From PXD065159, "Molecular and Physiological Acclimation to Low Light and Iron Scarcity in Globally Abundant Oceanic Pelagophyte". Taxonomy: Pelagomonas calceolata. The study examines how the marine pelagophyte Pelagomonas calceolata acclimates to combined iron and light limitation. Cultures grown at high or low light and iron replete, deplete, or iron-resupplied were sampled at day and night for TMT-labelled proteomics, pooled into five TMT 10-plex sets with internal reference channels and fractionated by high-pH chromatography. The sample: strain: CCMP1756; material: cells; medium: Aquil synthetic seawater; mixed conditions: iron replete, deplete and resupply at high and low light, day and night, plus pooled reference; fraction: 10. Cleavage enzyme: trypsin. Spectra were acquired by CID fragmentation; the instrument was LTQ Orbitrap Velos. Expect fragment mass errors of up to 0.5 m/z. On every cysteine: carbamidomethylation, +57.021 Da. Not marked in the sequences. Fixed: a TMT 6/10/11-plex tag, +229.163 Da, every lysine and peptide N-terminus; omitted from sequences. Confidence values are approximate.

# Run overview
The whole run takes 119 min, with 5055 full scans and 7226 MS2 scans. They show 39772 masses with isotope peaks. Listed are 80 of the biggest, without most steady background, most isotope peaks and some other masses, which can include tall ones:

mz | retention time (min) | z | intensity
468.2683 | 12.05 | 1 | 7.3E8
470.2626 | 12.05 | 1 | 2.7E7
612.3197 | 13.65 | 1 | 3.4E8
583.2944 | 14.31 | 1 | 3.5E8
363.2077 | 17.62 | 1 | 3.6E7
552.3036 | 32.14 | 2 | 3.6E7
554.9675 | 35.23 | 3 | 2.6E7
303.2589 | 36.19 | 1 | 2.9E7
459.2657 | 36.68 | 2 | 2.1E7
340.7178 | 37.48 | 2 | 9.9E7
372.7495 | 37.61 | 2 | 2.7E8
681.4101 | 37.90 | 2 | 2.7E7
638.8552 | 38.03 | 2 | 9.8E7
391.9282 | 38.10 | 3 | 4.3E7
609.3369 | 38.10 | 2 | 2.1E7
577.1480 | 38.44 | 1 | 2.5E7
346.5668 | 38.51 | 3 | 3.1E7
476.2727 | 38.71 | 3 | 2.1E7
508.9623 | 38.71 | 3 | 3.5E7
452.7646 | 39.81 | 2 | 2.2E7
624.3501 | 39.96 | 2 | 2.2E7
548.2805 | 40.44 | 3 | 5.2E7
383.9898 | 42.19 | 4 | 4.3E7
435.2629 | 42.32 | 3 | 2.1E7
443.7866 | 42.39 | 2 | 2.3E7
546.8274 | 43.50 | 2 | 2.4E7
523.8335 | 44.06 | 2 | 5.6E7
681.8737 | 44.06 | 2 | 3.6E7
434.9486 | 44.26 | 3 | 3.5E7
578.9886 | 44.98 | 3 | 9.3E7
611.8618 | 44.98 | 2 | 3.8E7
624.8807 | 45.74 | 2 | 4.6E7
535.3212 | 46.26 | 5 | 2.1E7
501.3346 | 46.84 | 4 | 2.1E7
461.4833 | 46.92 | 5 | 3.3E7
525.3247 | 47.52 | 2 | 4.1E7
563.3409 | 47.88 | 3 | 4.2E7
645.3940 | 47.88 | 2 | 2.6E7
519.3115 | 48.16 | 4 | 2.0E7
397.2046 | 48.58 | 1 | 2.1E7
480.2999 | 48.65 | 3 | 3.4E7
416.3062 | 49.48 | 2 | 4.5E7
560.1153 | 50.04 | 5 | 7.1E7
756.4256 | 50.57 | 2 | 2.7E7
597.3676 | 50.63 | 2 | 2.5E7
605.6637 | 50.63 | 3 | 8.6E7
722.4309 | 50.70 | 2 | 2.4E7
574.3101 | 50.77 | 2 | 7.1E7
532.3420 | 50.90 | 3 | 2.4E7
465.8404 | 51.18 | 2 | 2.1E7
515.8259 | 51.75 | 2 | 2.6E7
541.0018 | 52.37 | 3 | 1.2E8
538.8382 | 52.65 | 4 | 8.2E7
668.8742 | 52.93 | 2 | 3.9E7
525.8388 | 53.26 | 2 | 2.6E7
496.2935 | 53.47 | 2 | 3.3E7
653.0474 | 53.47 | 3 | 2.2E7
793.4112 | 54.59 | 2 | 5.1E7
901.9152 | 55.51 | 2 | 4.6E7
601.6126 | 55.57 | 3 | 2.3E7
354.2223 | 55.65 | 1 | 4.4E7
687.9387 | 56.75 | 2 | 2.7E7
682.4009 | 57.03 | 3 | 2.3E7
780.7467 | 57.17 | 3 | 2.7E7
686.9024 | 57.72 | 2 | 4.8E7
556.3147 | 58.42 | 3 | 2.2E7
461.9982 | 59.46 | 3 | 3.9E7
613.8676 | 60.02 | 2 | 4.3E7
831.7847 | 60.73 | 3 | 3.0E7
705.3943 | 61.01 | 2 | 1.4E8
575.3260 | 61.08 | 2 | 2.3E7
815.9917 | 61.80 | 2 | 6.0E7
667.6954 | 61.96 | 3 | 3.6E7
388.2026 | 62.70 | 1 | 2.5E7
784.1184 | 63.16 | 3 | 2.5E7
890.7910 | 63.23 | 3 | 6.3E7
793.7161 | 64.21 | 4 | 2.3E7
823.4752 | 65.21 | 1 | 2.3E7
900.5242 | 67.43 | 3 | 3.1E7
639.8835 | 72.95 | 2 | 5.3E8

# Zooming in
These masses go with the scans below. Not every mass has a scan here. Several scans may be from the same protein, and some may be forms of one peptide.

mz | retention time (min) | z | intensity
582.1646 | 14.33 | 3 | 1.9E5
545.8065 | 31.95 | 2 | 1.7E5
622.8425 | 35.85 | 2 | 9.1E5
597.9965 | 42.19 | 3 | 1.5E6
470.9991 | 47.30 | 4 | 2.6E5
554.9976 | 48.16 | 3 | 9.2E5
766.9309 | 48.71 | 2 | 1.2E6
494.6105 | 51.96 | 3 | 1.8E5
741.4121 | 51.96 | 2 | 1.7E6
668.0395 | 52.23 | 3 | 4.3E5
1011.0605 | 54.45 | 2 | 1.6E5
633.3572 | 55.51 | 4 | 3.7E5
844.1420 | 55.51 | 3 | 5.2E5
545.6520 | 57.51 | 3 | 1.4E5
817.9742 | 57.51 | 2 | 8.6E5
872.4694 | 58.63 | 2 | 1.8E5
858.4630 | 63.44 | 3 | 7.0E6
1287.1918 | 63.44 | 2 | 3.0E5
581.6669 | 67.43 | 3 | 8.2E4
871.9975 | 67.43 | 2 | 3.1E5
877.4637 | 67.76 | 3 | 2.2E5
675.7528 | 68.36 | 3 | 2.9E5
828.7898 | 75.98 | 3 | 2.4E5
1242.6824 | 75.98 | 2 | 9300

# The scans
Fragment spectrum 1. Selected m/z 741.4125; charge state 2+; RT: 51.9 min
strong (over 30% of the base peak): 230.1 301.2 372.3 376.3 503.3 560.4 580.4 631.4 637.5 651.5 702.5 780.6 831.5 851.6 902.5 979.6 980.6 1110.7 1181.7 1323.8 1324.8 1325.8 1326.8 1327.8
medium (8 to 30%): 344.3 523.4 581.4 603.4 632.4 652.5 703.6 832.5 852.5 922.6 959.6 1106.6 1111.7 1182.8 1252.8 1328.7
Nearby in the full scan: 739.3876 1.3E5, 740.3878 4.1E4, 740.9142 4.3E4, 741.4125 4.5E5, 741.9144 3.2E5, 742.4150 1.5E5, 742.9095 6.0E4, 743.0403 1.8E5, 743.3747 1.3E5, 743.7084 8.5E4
Candidate: AAMGAAEAGFK
Match confidence: high
Alternative assignments: none found
Marked peaks: 301.2 -> b1; 344.3 -> a2; 372.3 -> b2; 376.3 -> y1; 503.3 -> b3; 523.4 -> y2; 560.4 -> b4; 580.4 -> y3; 581.4 -> y3 13C; 603.4 -> a5; 631.4 -> b5; 632.4 -> b5 13C; 651.5 -> y4; 652.5 -> y4 13C; 702.5 -> b6; 703.6 -> b6 13C; 780.6 -> y5; 831.5 -> b7; 832.5 -> b7 13C; 851.6 -> y6; 852.5 -> y6 13C; 902.5 -> b8; 922.6 -> y7; 959.6 -> b9; 979.6 -> y8; 980.6 -> y8 13C; 1106.6 -> b10; 1110.7 -> y9; 1111.7 -> y9 13C; 1181.7 -> y10; 1182.8 -> y10 13C

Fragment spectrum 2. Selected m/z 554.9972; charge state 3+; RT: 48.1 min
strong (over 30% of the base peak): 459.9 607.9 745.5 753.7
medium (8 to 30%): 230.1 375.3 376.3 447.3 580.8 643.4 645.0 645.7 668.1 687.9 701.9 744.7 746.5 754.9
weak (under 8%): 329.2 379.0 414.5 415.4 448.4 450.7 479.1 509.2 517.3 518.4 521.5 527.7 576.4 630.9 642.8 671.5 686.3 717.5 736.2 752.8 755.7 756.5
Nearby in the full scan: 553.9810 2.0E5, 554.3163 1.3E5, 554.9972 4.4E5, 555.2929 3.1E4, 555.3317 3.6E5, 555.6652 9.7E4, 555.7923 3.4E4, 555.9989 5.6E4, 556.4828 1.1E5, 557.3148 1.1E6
Candidate: VTSLDGKELSR
Match confidence: high
Alternative assignments: none found
Marked peaks: 329.2 -> b1; 375.3 -> y3; 459.9 -> y6(2+); 580.8 -> b7(2+); 645.0 -> b8(2+); 668.1 -> y10(2+); 701.9 -> b9(2+); 745.5 -> b5; 746.5 -> b5 13C

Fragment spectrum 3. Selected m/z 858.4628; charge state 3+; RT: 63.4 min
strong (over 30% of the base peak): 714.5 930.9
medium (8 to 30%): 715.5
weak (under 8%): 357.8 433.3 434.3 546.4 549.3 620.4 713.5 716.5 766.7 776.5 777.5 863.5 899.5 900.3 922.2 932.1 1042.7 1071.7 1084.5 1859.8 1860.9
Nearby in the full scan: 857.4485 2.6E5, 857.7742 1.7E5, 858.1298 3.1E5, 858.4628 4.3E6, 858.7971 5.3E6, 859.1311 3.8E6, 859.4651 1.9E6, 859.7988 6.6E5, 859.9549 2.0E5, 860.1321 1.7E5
Candidate: GYVAGVSPQEQWDNVPAIGK
Match confidence: fairly high
Alternative assignments: none found
Marked peaks: 357.8 -> y5(2+); 433.3 -> y2; 434.3 -> y2 13C; 546.4 -> y3; 549.3 -> b3; 620.4 -> b4; 714.5 -> y5; 715.5 -> y5 13C; 766.7 -> b12(2+); 776.5 -> b6; 777.5 -> b6 13C; 863.5 -> b7; 899.5 -> y14(2+); 930.9 -> b15(2+); 1042.7 -> y8; 1859.8 -> b15; 1860.9 -> b15 13C

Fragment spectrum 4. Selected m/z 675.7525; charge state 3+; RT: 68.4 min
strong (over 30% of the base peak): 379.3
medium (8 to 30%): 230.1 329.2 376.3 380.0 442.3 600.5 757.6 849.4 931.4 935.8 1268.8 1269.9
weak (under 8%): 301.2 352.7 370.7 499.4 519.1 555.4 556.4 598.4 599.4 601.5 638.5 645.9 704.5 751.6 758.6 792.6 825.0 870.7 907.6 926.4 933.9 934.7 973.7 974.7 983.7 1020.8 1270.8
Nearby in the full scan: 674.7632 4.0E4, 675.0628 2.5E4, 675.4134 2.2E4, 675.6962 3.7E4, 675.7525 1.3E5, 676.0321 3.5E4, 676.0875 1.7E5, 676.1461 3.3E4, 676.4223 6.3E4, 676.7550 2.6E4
Candidate: VLIDSLLVADPQKR
Match confidence: high
Alternative assignments: none found
Marked peaks: 301.2 -> a1; 329.2 -> b1; 379.3 -> y4(2+) or b5(2+); 442.3 -> b2; 555.4 -> b3; 757.6 -> y4 or b5; 792.6 -> y12(2+); 849.4 -> y13(2+); 870.7 -> b6; 983.7 -> b7; 1268.8 -> y9 or b10

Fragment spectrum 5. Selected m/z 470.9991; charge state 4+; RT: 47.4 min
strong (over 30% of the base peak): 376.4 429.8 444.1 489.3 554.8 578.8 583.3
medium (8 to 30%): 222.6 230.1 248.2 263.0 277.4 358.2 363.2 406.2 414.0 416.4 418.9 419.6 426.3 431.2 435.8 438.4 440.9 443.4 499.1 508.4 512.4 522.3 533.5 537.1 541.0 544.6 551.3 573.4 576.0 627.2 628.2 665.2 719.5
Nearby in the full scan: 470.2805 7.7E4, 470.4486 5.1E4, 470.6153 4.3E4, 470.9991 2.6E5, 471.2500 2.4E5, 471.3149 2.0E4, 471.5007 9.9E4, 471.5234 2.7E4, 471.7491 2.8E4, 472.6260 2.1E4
Candidate: EGHGDLANGLEDLRR
Match confidence: fairly high
Alternative assignments: none found
Marked peaks: 277.4 -> b3(2+); 363.2 -> b5(2+); 416.4 -> b2; 426.3 -> y3-H2O; 429.8 -> y7(2+); 444.1 -> y3; 489.3 -> y13(3+); 512.4 -> b8(2+); 522.3 -> y9(2+); 541.0 -> b9(2+); 578.8 -> y10(2+); 665.2 -> y12(2+); 719.5 -> b12(2+)

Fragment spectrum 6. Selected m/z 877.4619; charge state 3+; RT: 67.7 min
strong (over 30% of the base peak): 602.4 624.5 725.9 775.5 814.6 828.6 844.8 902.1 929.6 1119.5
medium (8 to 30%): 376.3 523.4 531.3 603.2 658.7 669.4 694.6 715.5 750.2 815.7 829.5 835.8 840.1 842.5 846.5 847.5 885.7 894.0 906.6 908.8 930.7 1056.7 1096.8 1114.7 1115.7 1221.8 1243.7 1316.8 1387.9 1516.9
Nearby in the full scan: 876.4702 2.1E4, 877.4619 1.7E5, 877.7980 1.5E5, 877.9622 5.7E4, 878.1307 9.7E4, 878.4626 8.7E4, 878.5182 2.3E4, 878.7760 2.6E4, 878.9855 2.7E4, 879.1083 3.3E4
Candidate: LAMLGVAGNM(+15.99)LAEGQTGM(+15.99)TFK
Match confidence: high
Alternative assignments: none found
Marked peaks: 376.3 -> y1; 523.4 -> y2; 602.4 -> b10(2+); 624.5 -> y3; 694.6 -> b12(2+); 715.5 -> b5; 750.2 -> b13-H2O(2+); 814.6 -> b6; 815.7 -> b6 13C; 828.6 -> y5; 829.5 -> y5 13C; 842.5 -> b15-H2O(2+); 844.8 -> y13(2+); 885.7 -> b7; 902.1 -> b16(2+); 929.6 -> y6; 1056.7 -> b9; 1114.7 -> y8; 1115.7 -> y8 13C; 1119.5 -> b20-H2O(2+); 1243.7 -> y9; 1316.8 -> b11; 1387.9 -> b12; 1516.9 -> b13

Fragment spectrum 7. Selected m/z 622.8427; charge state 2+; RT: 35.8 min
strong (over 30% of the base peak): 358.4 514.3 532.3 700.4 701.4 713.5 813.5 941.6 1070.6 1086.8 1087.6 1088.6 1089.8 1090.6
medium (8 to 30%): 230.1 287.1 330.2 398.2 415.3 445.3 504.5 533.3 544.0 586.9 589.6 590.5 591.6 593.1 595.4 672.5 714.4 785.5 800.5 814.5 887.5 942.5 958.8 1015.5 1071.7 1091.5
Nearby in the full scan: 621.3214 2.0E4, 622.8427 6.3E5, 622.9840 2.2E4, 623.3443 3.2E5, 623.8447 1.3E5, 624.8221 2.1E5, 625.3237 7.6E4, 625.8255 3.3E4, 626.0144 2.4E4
Candidate: GASSPALQER
Match confidence: high
Alternative assignments: none found
Marked peaks: 287.1 -> y2-NH3 or b1; 330.2 -> a2; 358.4 -> b2; 415.3 -> y3-NH3; 445.3 -> b3; 514.3 -> b4-H2O; 532.3 -> b4; 533.3 -> b4 13C; 700.4 -> b6; 701.4 -> b6 13C; 713.5 -> y6; 714.4 -> y6 13C; 785.5 -> a7; 800.5 -> y7; 813.5 -> b7; 814.5 -> b7 13C; 887.5 -> y8; 941.6 -> b8; 942.5 -> b8 13C; 1070.6 -> b9; 1071.7 -> b9 13C

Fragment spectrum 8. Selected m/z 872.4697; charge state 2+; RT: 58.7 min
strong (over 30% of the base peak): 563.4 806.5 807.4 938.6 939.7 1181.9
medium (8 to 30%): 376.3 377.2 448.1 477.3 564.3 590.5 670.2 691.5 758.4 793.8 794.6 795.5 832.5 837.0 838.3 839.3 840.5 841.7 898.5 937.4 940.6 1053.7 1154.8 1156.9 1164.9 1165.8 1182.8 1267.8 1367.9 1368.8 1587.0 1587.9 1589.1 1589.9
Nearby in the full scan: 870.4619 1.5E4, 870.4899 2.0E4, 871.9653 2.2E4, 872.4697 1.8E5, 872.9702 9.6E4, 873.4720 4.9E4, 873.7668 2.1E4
Candidate: FADQDGSGFITK
Match confidence: high
Alternative assignments: none found
Marked peaks: 376.3 -> y1; 477.3 -> y2; 563.4 -> b3; 564.3 -> b3 13C; 590.5 -> y3; 691.5 -> b4; 794.6 -> y5; 795.5 -> y5 13C; 806.5 -> b5; 807.4 -> b5 13C; 938.6 -> y7; 939.7 -> y7 13C; 1053.7 -> y8; 1154.8 -> b9; 1181.9 -> y9; 1182.8 -> y9 13C; 1267.8 -> b10; 1367.9 -> y11; 1368.8 -> b11

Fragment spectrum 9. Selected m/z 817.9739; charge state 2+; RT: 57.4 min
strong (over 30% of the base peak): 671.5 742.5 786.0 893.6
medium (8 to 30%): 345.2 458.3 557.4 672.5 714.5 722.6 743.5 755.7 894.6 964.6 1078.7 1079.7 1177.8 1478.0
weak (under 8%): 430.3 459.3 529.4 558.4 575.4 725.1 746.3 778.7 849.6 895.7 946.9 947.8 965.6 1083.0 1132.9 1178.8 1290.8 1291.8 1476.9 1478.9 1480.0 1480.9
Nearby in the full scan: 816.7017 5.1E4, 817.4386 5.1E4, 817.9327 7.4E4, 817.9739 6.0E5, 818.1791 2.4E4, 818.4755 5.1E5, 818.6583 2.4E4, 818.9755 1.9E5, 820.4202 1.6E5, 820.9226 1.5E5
Candidate: DLVNAPPNVLTPR
Match confidence: fairly high
Alternative assignments: none found
Marked peaks: 345.2 -> b1; 430.3 -> a2; 458.3 -> b2; 459.3 -> b2 13C; 529.4 -> a3; 557.4 -> b3; 558.4 -> b3 13C; 671.5 -> b4; 672.5 -> b4 13C; 714.5 -> a5; 742.5 -> b5; 743.5 -> b5 13C; 893.6 -> y8; 894.6 -> y8 13C; 964.6 -> y9; 965.6 -> y9 13C; 1078.7 -> y10; 1079.7 -> y10 13C; 1177.8 -> y11; 1178.8 -> y11 13C; 1290.8 -> y12; 1291.8 -> y12 13C

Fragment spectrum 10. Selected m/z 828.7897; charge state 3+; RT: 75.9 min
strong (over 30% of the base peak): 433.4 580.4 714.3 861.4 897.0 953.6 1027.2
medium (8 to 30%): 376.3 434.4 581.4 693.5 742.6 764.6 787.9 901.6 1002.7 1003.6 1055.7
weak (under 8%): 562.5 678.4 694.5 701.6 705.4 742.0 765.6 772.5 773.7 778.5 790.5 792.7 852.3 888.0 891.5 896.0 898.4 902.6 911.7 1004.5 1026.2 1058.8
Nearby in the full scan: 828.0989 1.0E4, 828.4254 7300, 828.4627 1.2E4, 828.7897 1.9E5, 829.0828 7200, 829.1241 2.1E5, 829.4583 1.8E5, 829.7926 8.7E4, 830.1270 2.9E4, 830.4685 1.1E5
Candidate: ASIAEAETPQQAFFALFGK
Match confidence: high
Alternative assignments: none found
Marked peaks: 376.3 -> y1; 433.4 -> y2; 434.4 -> y2 13C; 562.5 -> y3-H2O; 580.4 -> y3; 581.4 -> y3 13C; 678.4 -> b11(2+); 693.5 -> y4; 694.5 -> y4 13C; 701.6 -> b5; 714.3 -> b12(2+); 742.0 -> y11(2+); 764.6 -> y5; 765.6 -> y5 13C; 772.5 -> b6; 778.5 -> b13-H2O(2+); 792.7 -> y12(2+); 861.4 -> b14(2+); 901.6 -> b7; 902.6 -> b7 13C; 911.7 -> y6; 1002.7 -> b8; 1003.6 -> b8 13C; 1058.8 -> y7

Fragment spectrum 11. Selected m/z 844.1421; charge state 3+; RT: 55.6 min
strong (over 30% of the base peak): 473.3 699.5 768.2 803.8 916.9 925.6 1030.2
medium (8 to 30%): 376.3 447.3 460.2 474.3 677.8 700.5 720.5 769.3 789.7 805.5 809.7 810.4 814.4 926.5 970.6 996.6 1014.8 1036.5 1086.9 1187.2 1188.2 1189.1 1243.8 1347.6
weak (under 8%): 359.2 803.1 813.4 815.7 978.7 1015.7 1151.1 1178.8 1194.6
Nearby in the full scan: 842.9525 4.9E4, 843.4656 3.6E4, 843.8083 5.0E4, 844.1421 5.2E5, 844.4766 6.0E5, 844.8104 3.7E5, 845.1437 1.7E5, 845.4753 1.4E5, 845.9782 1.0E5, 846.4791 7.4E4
Candidate: ETPAWVTYKAPEPEPK
Match confidence: high
Alternative assignments: none found
Marked peaks: 359.2 -> b1; 376.3 -> y1; 460.2 -> b2; 473.3 -> y2; 474.3 -> y2 13C; 677.8 -> y8(2+); 699.5 -> y4; 700.5 -> y4 13C; 768.2 -> b9(2+); 803.8 -> b10(2+); 809.7 -> y10(2+); 814.4 -> b5; 916.9 -> b12(2+); 925.6 -> y6; 926.5 -> y6 13C; 996.6 -> y7; 1036.5 -> y14(2+); 1086.9 -> y15(2+)

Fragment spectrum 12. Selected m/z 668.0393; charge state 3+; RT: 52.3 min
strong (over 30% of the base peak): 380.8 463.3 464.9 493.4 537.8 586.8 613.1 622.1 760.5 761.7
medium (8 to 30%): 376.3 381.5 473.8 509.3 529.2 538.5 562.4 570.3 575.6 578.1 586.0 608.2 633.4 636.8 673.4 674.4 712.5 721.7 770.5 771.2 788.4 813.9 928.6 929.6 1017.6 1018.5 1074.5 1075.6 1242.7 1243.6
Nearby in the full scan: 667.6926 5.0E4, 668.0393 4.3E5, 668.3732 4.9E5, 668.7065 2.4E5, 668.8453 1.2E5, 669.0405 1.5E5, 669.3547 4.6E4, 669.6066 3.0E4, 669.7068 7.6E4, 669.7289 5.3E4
Candidate: CVALDTGAGPAPTVSK
Match confidence: high
Alternative assignments: none found
Marked peaks: 376.3 -> y1; 380.8 -> y5(2+); 463.3 -> y2; 464.9 -> y7(2+); 473.8 -> b7(2+); 493.4 -> y8(2+); 509.3 -> b8(2+); 537.8 -> b9(2+); 562.4 -> y3; 586.8 -> b10(2+); 608.2 -> y11(2+); 613.1 -> b11-H2O(2+); 622.1 -> b11(2+); 673.4 -> b4; 674.4 -> b4 13C; 721.7 -> y13(2+); 760.5 -> y5; 761.7 -> b14-H2O(2+); 770.5 -> b14(2+) or b5-H2O; 788.4 -> b5; 813.9 -> b15(2+); 928.6 -> y7; 929.6 -> y7 13C; 1017.6 -> b8; 1018.5 -> b8 13C; 1074.5 -> b9; 1075.6 -> b9 13C; 1242.7 -> b11; 1243.6 -> b11 13C

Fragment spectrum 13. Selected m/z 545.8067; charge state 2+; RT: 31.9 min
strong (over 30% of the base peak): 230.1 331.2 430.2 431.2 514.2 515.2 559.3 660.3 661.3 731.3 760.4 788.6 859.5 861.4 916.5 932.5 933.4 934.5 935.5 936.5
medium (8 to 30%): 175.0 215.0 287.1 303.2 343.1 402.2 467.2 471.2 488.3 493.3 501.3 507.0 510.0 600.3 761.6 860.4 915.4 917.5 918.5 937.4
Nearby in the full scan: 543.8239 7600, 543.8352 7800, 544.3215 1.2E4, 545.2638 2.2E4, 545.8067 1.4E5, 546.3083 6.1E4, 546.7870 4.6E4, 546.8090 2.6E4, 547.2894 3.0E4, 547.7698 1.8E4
Candidate: TVETAGAGR
Match confidence: high
Alternative assignments: none found
Marked peaks: 175.0 -> y1; 303.2 -> a1 or y3; 331.2 -> b1; 343.1 -> y4-NH3; 402.2 -> a2; 430.2 -> b2; 431.2 -> y5; 559.3 -> b3; 660.3 -> b4; 661.3 -> y7; 731.3 -> b5; 760.4 -> y8; 761.6 -> y8 13C; 859.5 -> b7; 860.4 -> b7 13C; 916.5 -> b8; 917.5 -> b8 13C

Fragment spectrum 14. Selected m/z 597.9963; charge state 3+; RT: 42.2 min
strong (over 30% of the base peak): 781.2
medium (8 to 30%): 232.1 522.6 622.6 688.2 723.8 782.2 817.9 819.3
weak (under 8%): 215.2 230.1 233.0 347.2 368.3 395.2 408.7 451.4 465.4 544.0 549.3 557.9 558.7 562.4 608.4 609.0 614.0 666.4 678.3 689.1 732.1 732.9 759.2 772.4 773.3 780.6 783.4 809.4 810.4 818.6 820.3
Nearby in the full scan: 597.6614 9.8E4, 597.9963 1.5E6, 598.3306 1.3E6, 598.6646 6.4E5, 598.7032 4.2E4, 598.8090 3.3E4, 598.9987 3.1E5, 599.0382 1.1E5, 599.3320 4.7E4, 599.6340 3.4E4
Candidate: TQKLNAEMAN(+0.98)GR
Match confidence: high
Alternative assignments: none found
Marked peaks: 232.1 -> y2; 347.2 -> y3; 408.7 -> b3(2+); 465.4 -> b4(2+); 522.6 -> b5(2+); 549.3 -> y5; 557.9 -> b6(2+); 622.6 -> b7(2+); 678.3 -> y6; 688.2 -> b8(2+); 723.8 -> b9(2+); 781.2 -> b10(2+); 809.4 -> b11(2+)

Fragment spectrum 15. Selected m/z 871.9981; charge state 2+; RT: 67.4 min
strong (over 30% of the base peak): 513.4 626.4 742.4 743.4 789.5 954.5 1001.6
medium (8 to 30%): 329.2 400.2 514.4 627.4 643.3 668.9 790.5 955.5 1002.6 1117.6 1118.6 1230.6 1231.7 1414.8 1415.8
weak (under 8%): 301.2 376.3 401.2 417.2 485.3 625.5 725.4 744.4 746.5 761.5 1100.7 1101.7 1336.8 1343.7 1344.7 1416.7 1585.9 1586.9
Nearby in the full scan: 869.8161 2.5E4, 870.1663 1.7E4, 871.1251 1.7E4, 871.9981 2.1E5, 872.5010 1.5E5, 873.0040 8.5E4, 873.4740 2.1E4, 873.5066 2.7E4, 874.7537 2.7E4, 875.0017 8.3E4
Candidate: VAILYPDVPELER
Match confidence: high
Alternative assignments: none found
Marked peaks: 301.2 -> a1; 329.2 -> b1; 400.2 -> b2; 401.2 -> b2 13C; 417.2 -> y3; 485.3 -> a3; 513.4 -> b3; 514.4 -> b3 13C; 625.5 -> y5-H2O; 626.4 -> b4; 627.4 -> b4 13C; 643.3 -> y5; 725.4 -> y6-NH3; 742.4 -> y6; 743.4 -> y6 13C; 761.5 -> a5; 789.5 -> b5; 790.5 -> b5 13C; 954.5 -> y8; 955.5 -> y8 13C; 1001.6 -> b7; 1002.6 -> b7 13C; 1100.7 -> b8; 1101.7 -> b8 13C; 1117.6 -> y9; 1118.6 -> y9 13C; 1230.6 -> y10; 1231.7 -> y10 13C; 1343.7 -> y11; 1344.7 -> y11 13C; 1414.8 -> y12; 1415.8 -> y12 13C

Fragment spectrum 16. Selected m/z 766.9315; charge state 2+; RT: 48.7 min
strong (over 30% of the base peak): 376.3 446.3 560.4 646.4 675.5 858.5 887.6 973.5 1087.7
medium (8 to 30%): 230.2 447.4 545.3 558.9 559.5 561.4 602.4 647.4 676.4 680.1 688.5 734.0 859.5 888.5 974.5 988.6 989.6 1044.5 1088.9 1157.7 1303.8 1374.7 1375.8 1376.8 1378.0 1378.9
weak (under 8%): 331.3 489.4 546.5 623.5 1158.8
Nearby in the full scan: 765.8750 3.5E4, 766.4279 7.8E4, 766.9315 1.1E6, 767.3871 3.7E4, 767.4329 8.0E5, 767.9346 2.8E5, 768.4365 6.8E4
Candidate: TDVTPDDAIK
Match confidence: high
Alternative assignments: none found
Marked peaks: 331.3 -> b1; 376.3 -> y1; 446.3 -> b2; 447.4 -> b2 13C; 489.4 -> y2; 545.3 -> b3; 546.5 -> b3 13C; 560.4 -> y3; 561.4 -> y3 13C; 646.4 -> b4; 647.4 -> b4 13C; 675.5 -> y4; 676.4 -> y4 13C; 858.5 -> b6; 859.5 -> b6 13C; 887.6 -> y6; 888.5 -> y6 13C; 973.5 -> b7; 974.5 -> b7 13C; 988.6 -> y7; 989.6 -> y7 13C; 1044.5 -> b8; 1087.7 -> y8; 1088.9 -> y8 13C; 1157.7 -> b9; 1158.8 -> b9 13C

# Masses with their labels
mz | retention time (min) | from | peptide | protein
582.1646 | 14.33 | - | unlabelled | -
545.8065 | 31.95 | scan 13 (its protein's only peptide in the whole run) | TVETAGAGR | tRNA/rRNA methyltransferase SpoU type domain-containing protein (A0A8J2WT36) (rests on one peptide)
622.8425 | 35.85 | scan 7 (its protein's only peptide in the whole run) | GASSPALQER | Uncharacterized protein (A0A8J2SL03) (rests on one peptide)
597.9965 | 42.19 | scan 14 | TQKLNAEMAN(+0.98)GR | a variant or close relative of Plastid light harvesting protein (A0A7S3ZVJ4)
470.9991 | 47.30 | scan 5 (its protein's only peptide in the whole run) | EGHGDLANGLEDLRR | Dynamin N-terminal domain-containing protein (A0A7S4A084) (rests on one peptide)
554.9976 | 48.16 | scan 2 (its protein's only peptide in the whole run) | VTSLDGKELSR | asparagine--tRNA ligase (A0A7S4A5B3) (rests on one peptide)
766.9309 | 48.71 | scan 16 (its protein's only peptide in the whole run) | TDVTPDDAIK | Tetrahydrofolate dehydrogenase/cyclohydrolase NAD(P)-binding domain-containing protein (A0A8J2SQ14) (rests on one peptide)
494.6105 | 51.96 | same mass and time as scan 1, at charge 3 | AAMGAAEAGFK | succinate dehydrogenase (A0A7S3ZYC3)
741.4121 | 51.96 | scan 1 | AAMGAAEAGFK | succinate dehydrogenase (A0A7S3ZYC3)
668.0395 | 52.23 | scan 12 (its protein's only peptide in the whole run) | CVALDTGAGPAPTVSK | Uncharacterized protein (A0A8J2X3I0) (rests on one peptide)
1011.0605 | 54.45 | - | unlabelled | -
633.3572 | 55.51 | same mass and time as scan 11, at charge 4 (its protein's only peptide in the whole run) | ETPAWVTYKAPEPEPK | Uncharacterized protein (A0A7S4E3U7) (rests on one peptide)
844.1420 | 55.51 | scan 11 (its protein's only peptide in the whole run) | ETPAWVTYKAPEPEPK | Uncharacterized protein (A0A7S4E3U7) (rests on one peptide)
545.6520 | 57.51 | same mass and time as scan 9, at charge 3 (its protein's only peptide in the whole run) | DLVNAPPNVLTPR | Cytosol aminopeptidase domain-containing protein (A0A7S3ZU80) (rests on one peptide)
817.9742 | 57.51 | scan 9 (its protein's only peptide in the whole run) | DLVNAPPNVLTPR | Cytosol aminopeptidase domain-containing protein (A0A7S3ZU80) (rests on one peptide)
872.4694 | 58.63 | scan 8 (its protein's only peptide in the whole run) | FADQDGSGFITK | Calmodulin (A0A7S4A3L2) (rests on one peptide)
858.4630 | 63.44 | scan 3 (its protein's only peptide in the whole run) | GYVAGVSPQEQWDNVPAIGK | Plastid light harvesting protein (A0A8J2WMT6) (rests on one peptide)
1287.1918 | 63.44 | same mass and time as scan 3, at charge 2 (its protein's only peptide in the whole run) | GYVAGVSPQEQWDNVPAIGK | Plastid light harvesting protein (A0A8J2WMT6) (rests on one peptide)
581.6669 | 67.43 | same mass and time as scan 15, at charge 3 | VAILYPDVPELER | DUF1995 domain-containing protein (A0A8J2X1V1)
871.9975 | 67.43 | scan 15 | VAILYPDVPELER | DUF1995 domain-containing protein (A0A8J2X1V1)
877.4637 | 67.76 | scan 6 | LAMLGVAGNM(+15.99)LAEGQTGM(+15.99)TFK | Plastid light harvesting protein (A0A7S3ZVJ4)
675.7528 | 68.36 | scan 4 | VLIDSLLVADPQKR | non-specific serine/threonine protein kinase (A0A8J2SIM8)
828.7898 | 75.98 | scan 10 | ASIAEAETPQQAFFALFGK | DUF1995 domain-containing protein (A0A8J2X1V1)
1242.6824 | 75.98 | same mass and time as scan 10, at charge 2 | ASIAEAETPQQAFFALFGK | DUF1995 domain-containing protein (A0A8J2X1V1)

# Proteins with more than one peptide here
- Scans 6 and 14: 2 peptides of Plastid light harvesting protein (PCAL00307_LOCUS10644, A0A7S3ZVJ4) or of its close relatives.
- Scans 10 and 15: 2 peptides of DUF1995 domain-containing protein (PECAL_4P26220, A0A8J2X1V1). These scans cover residues 153-165 and 186-204 of its 387 residues.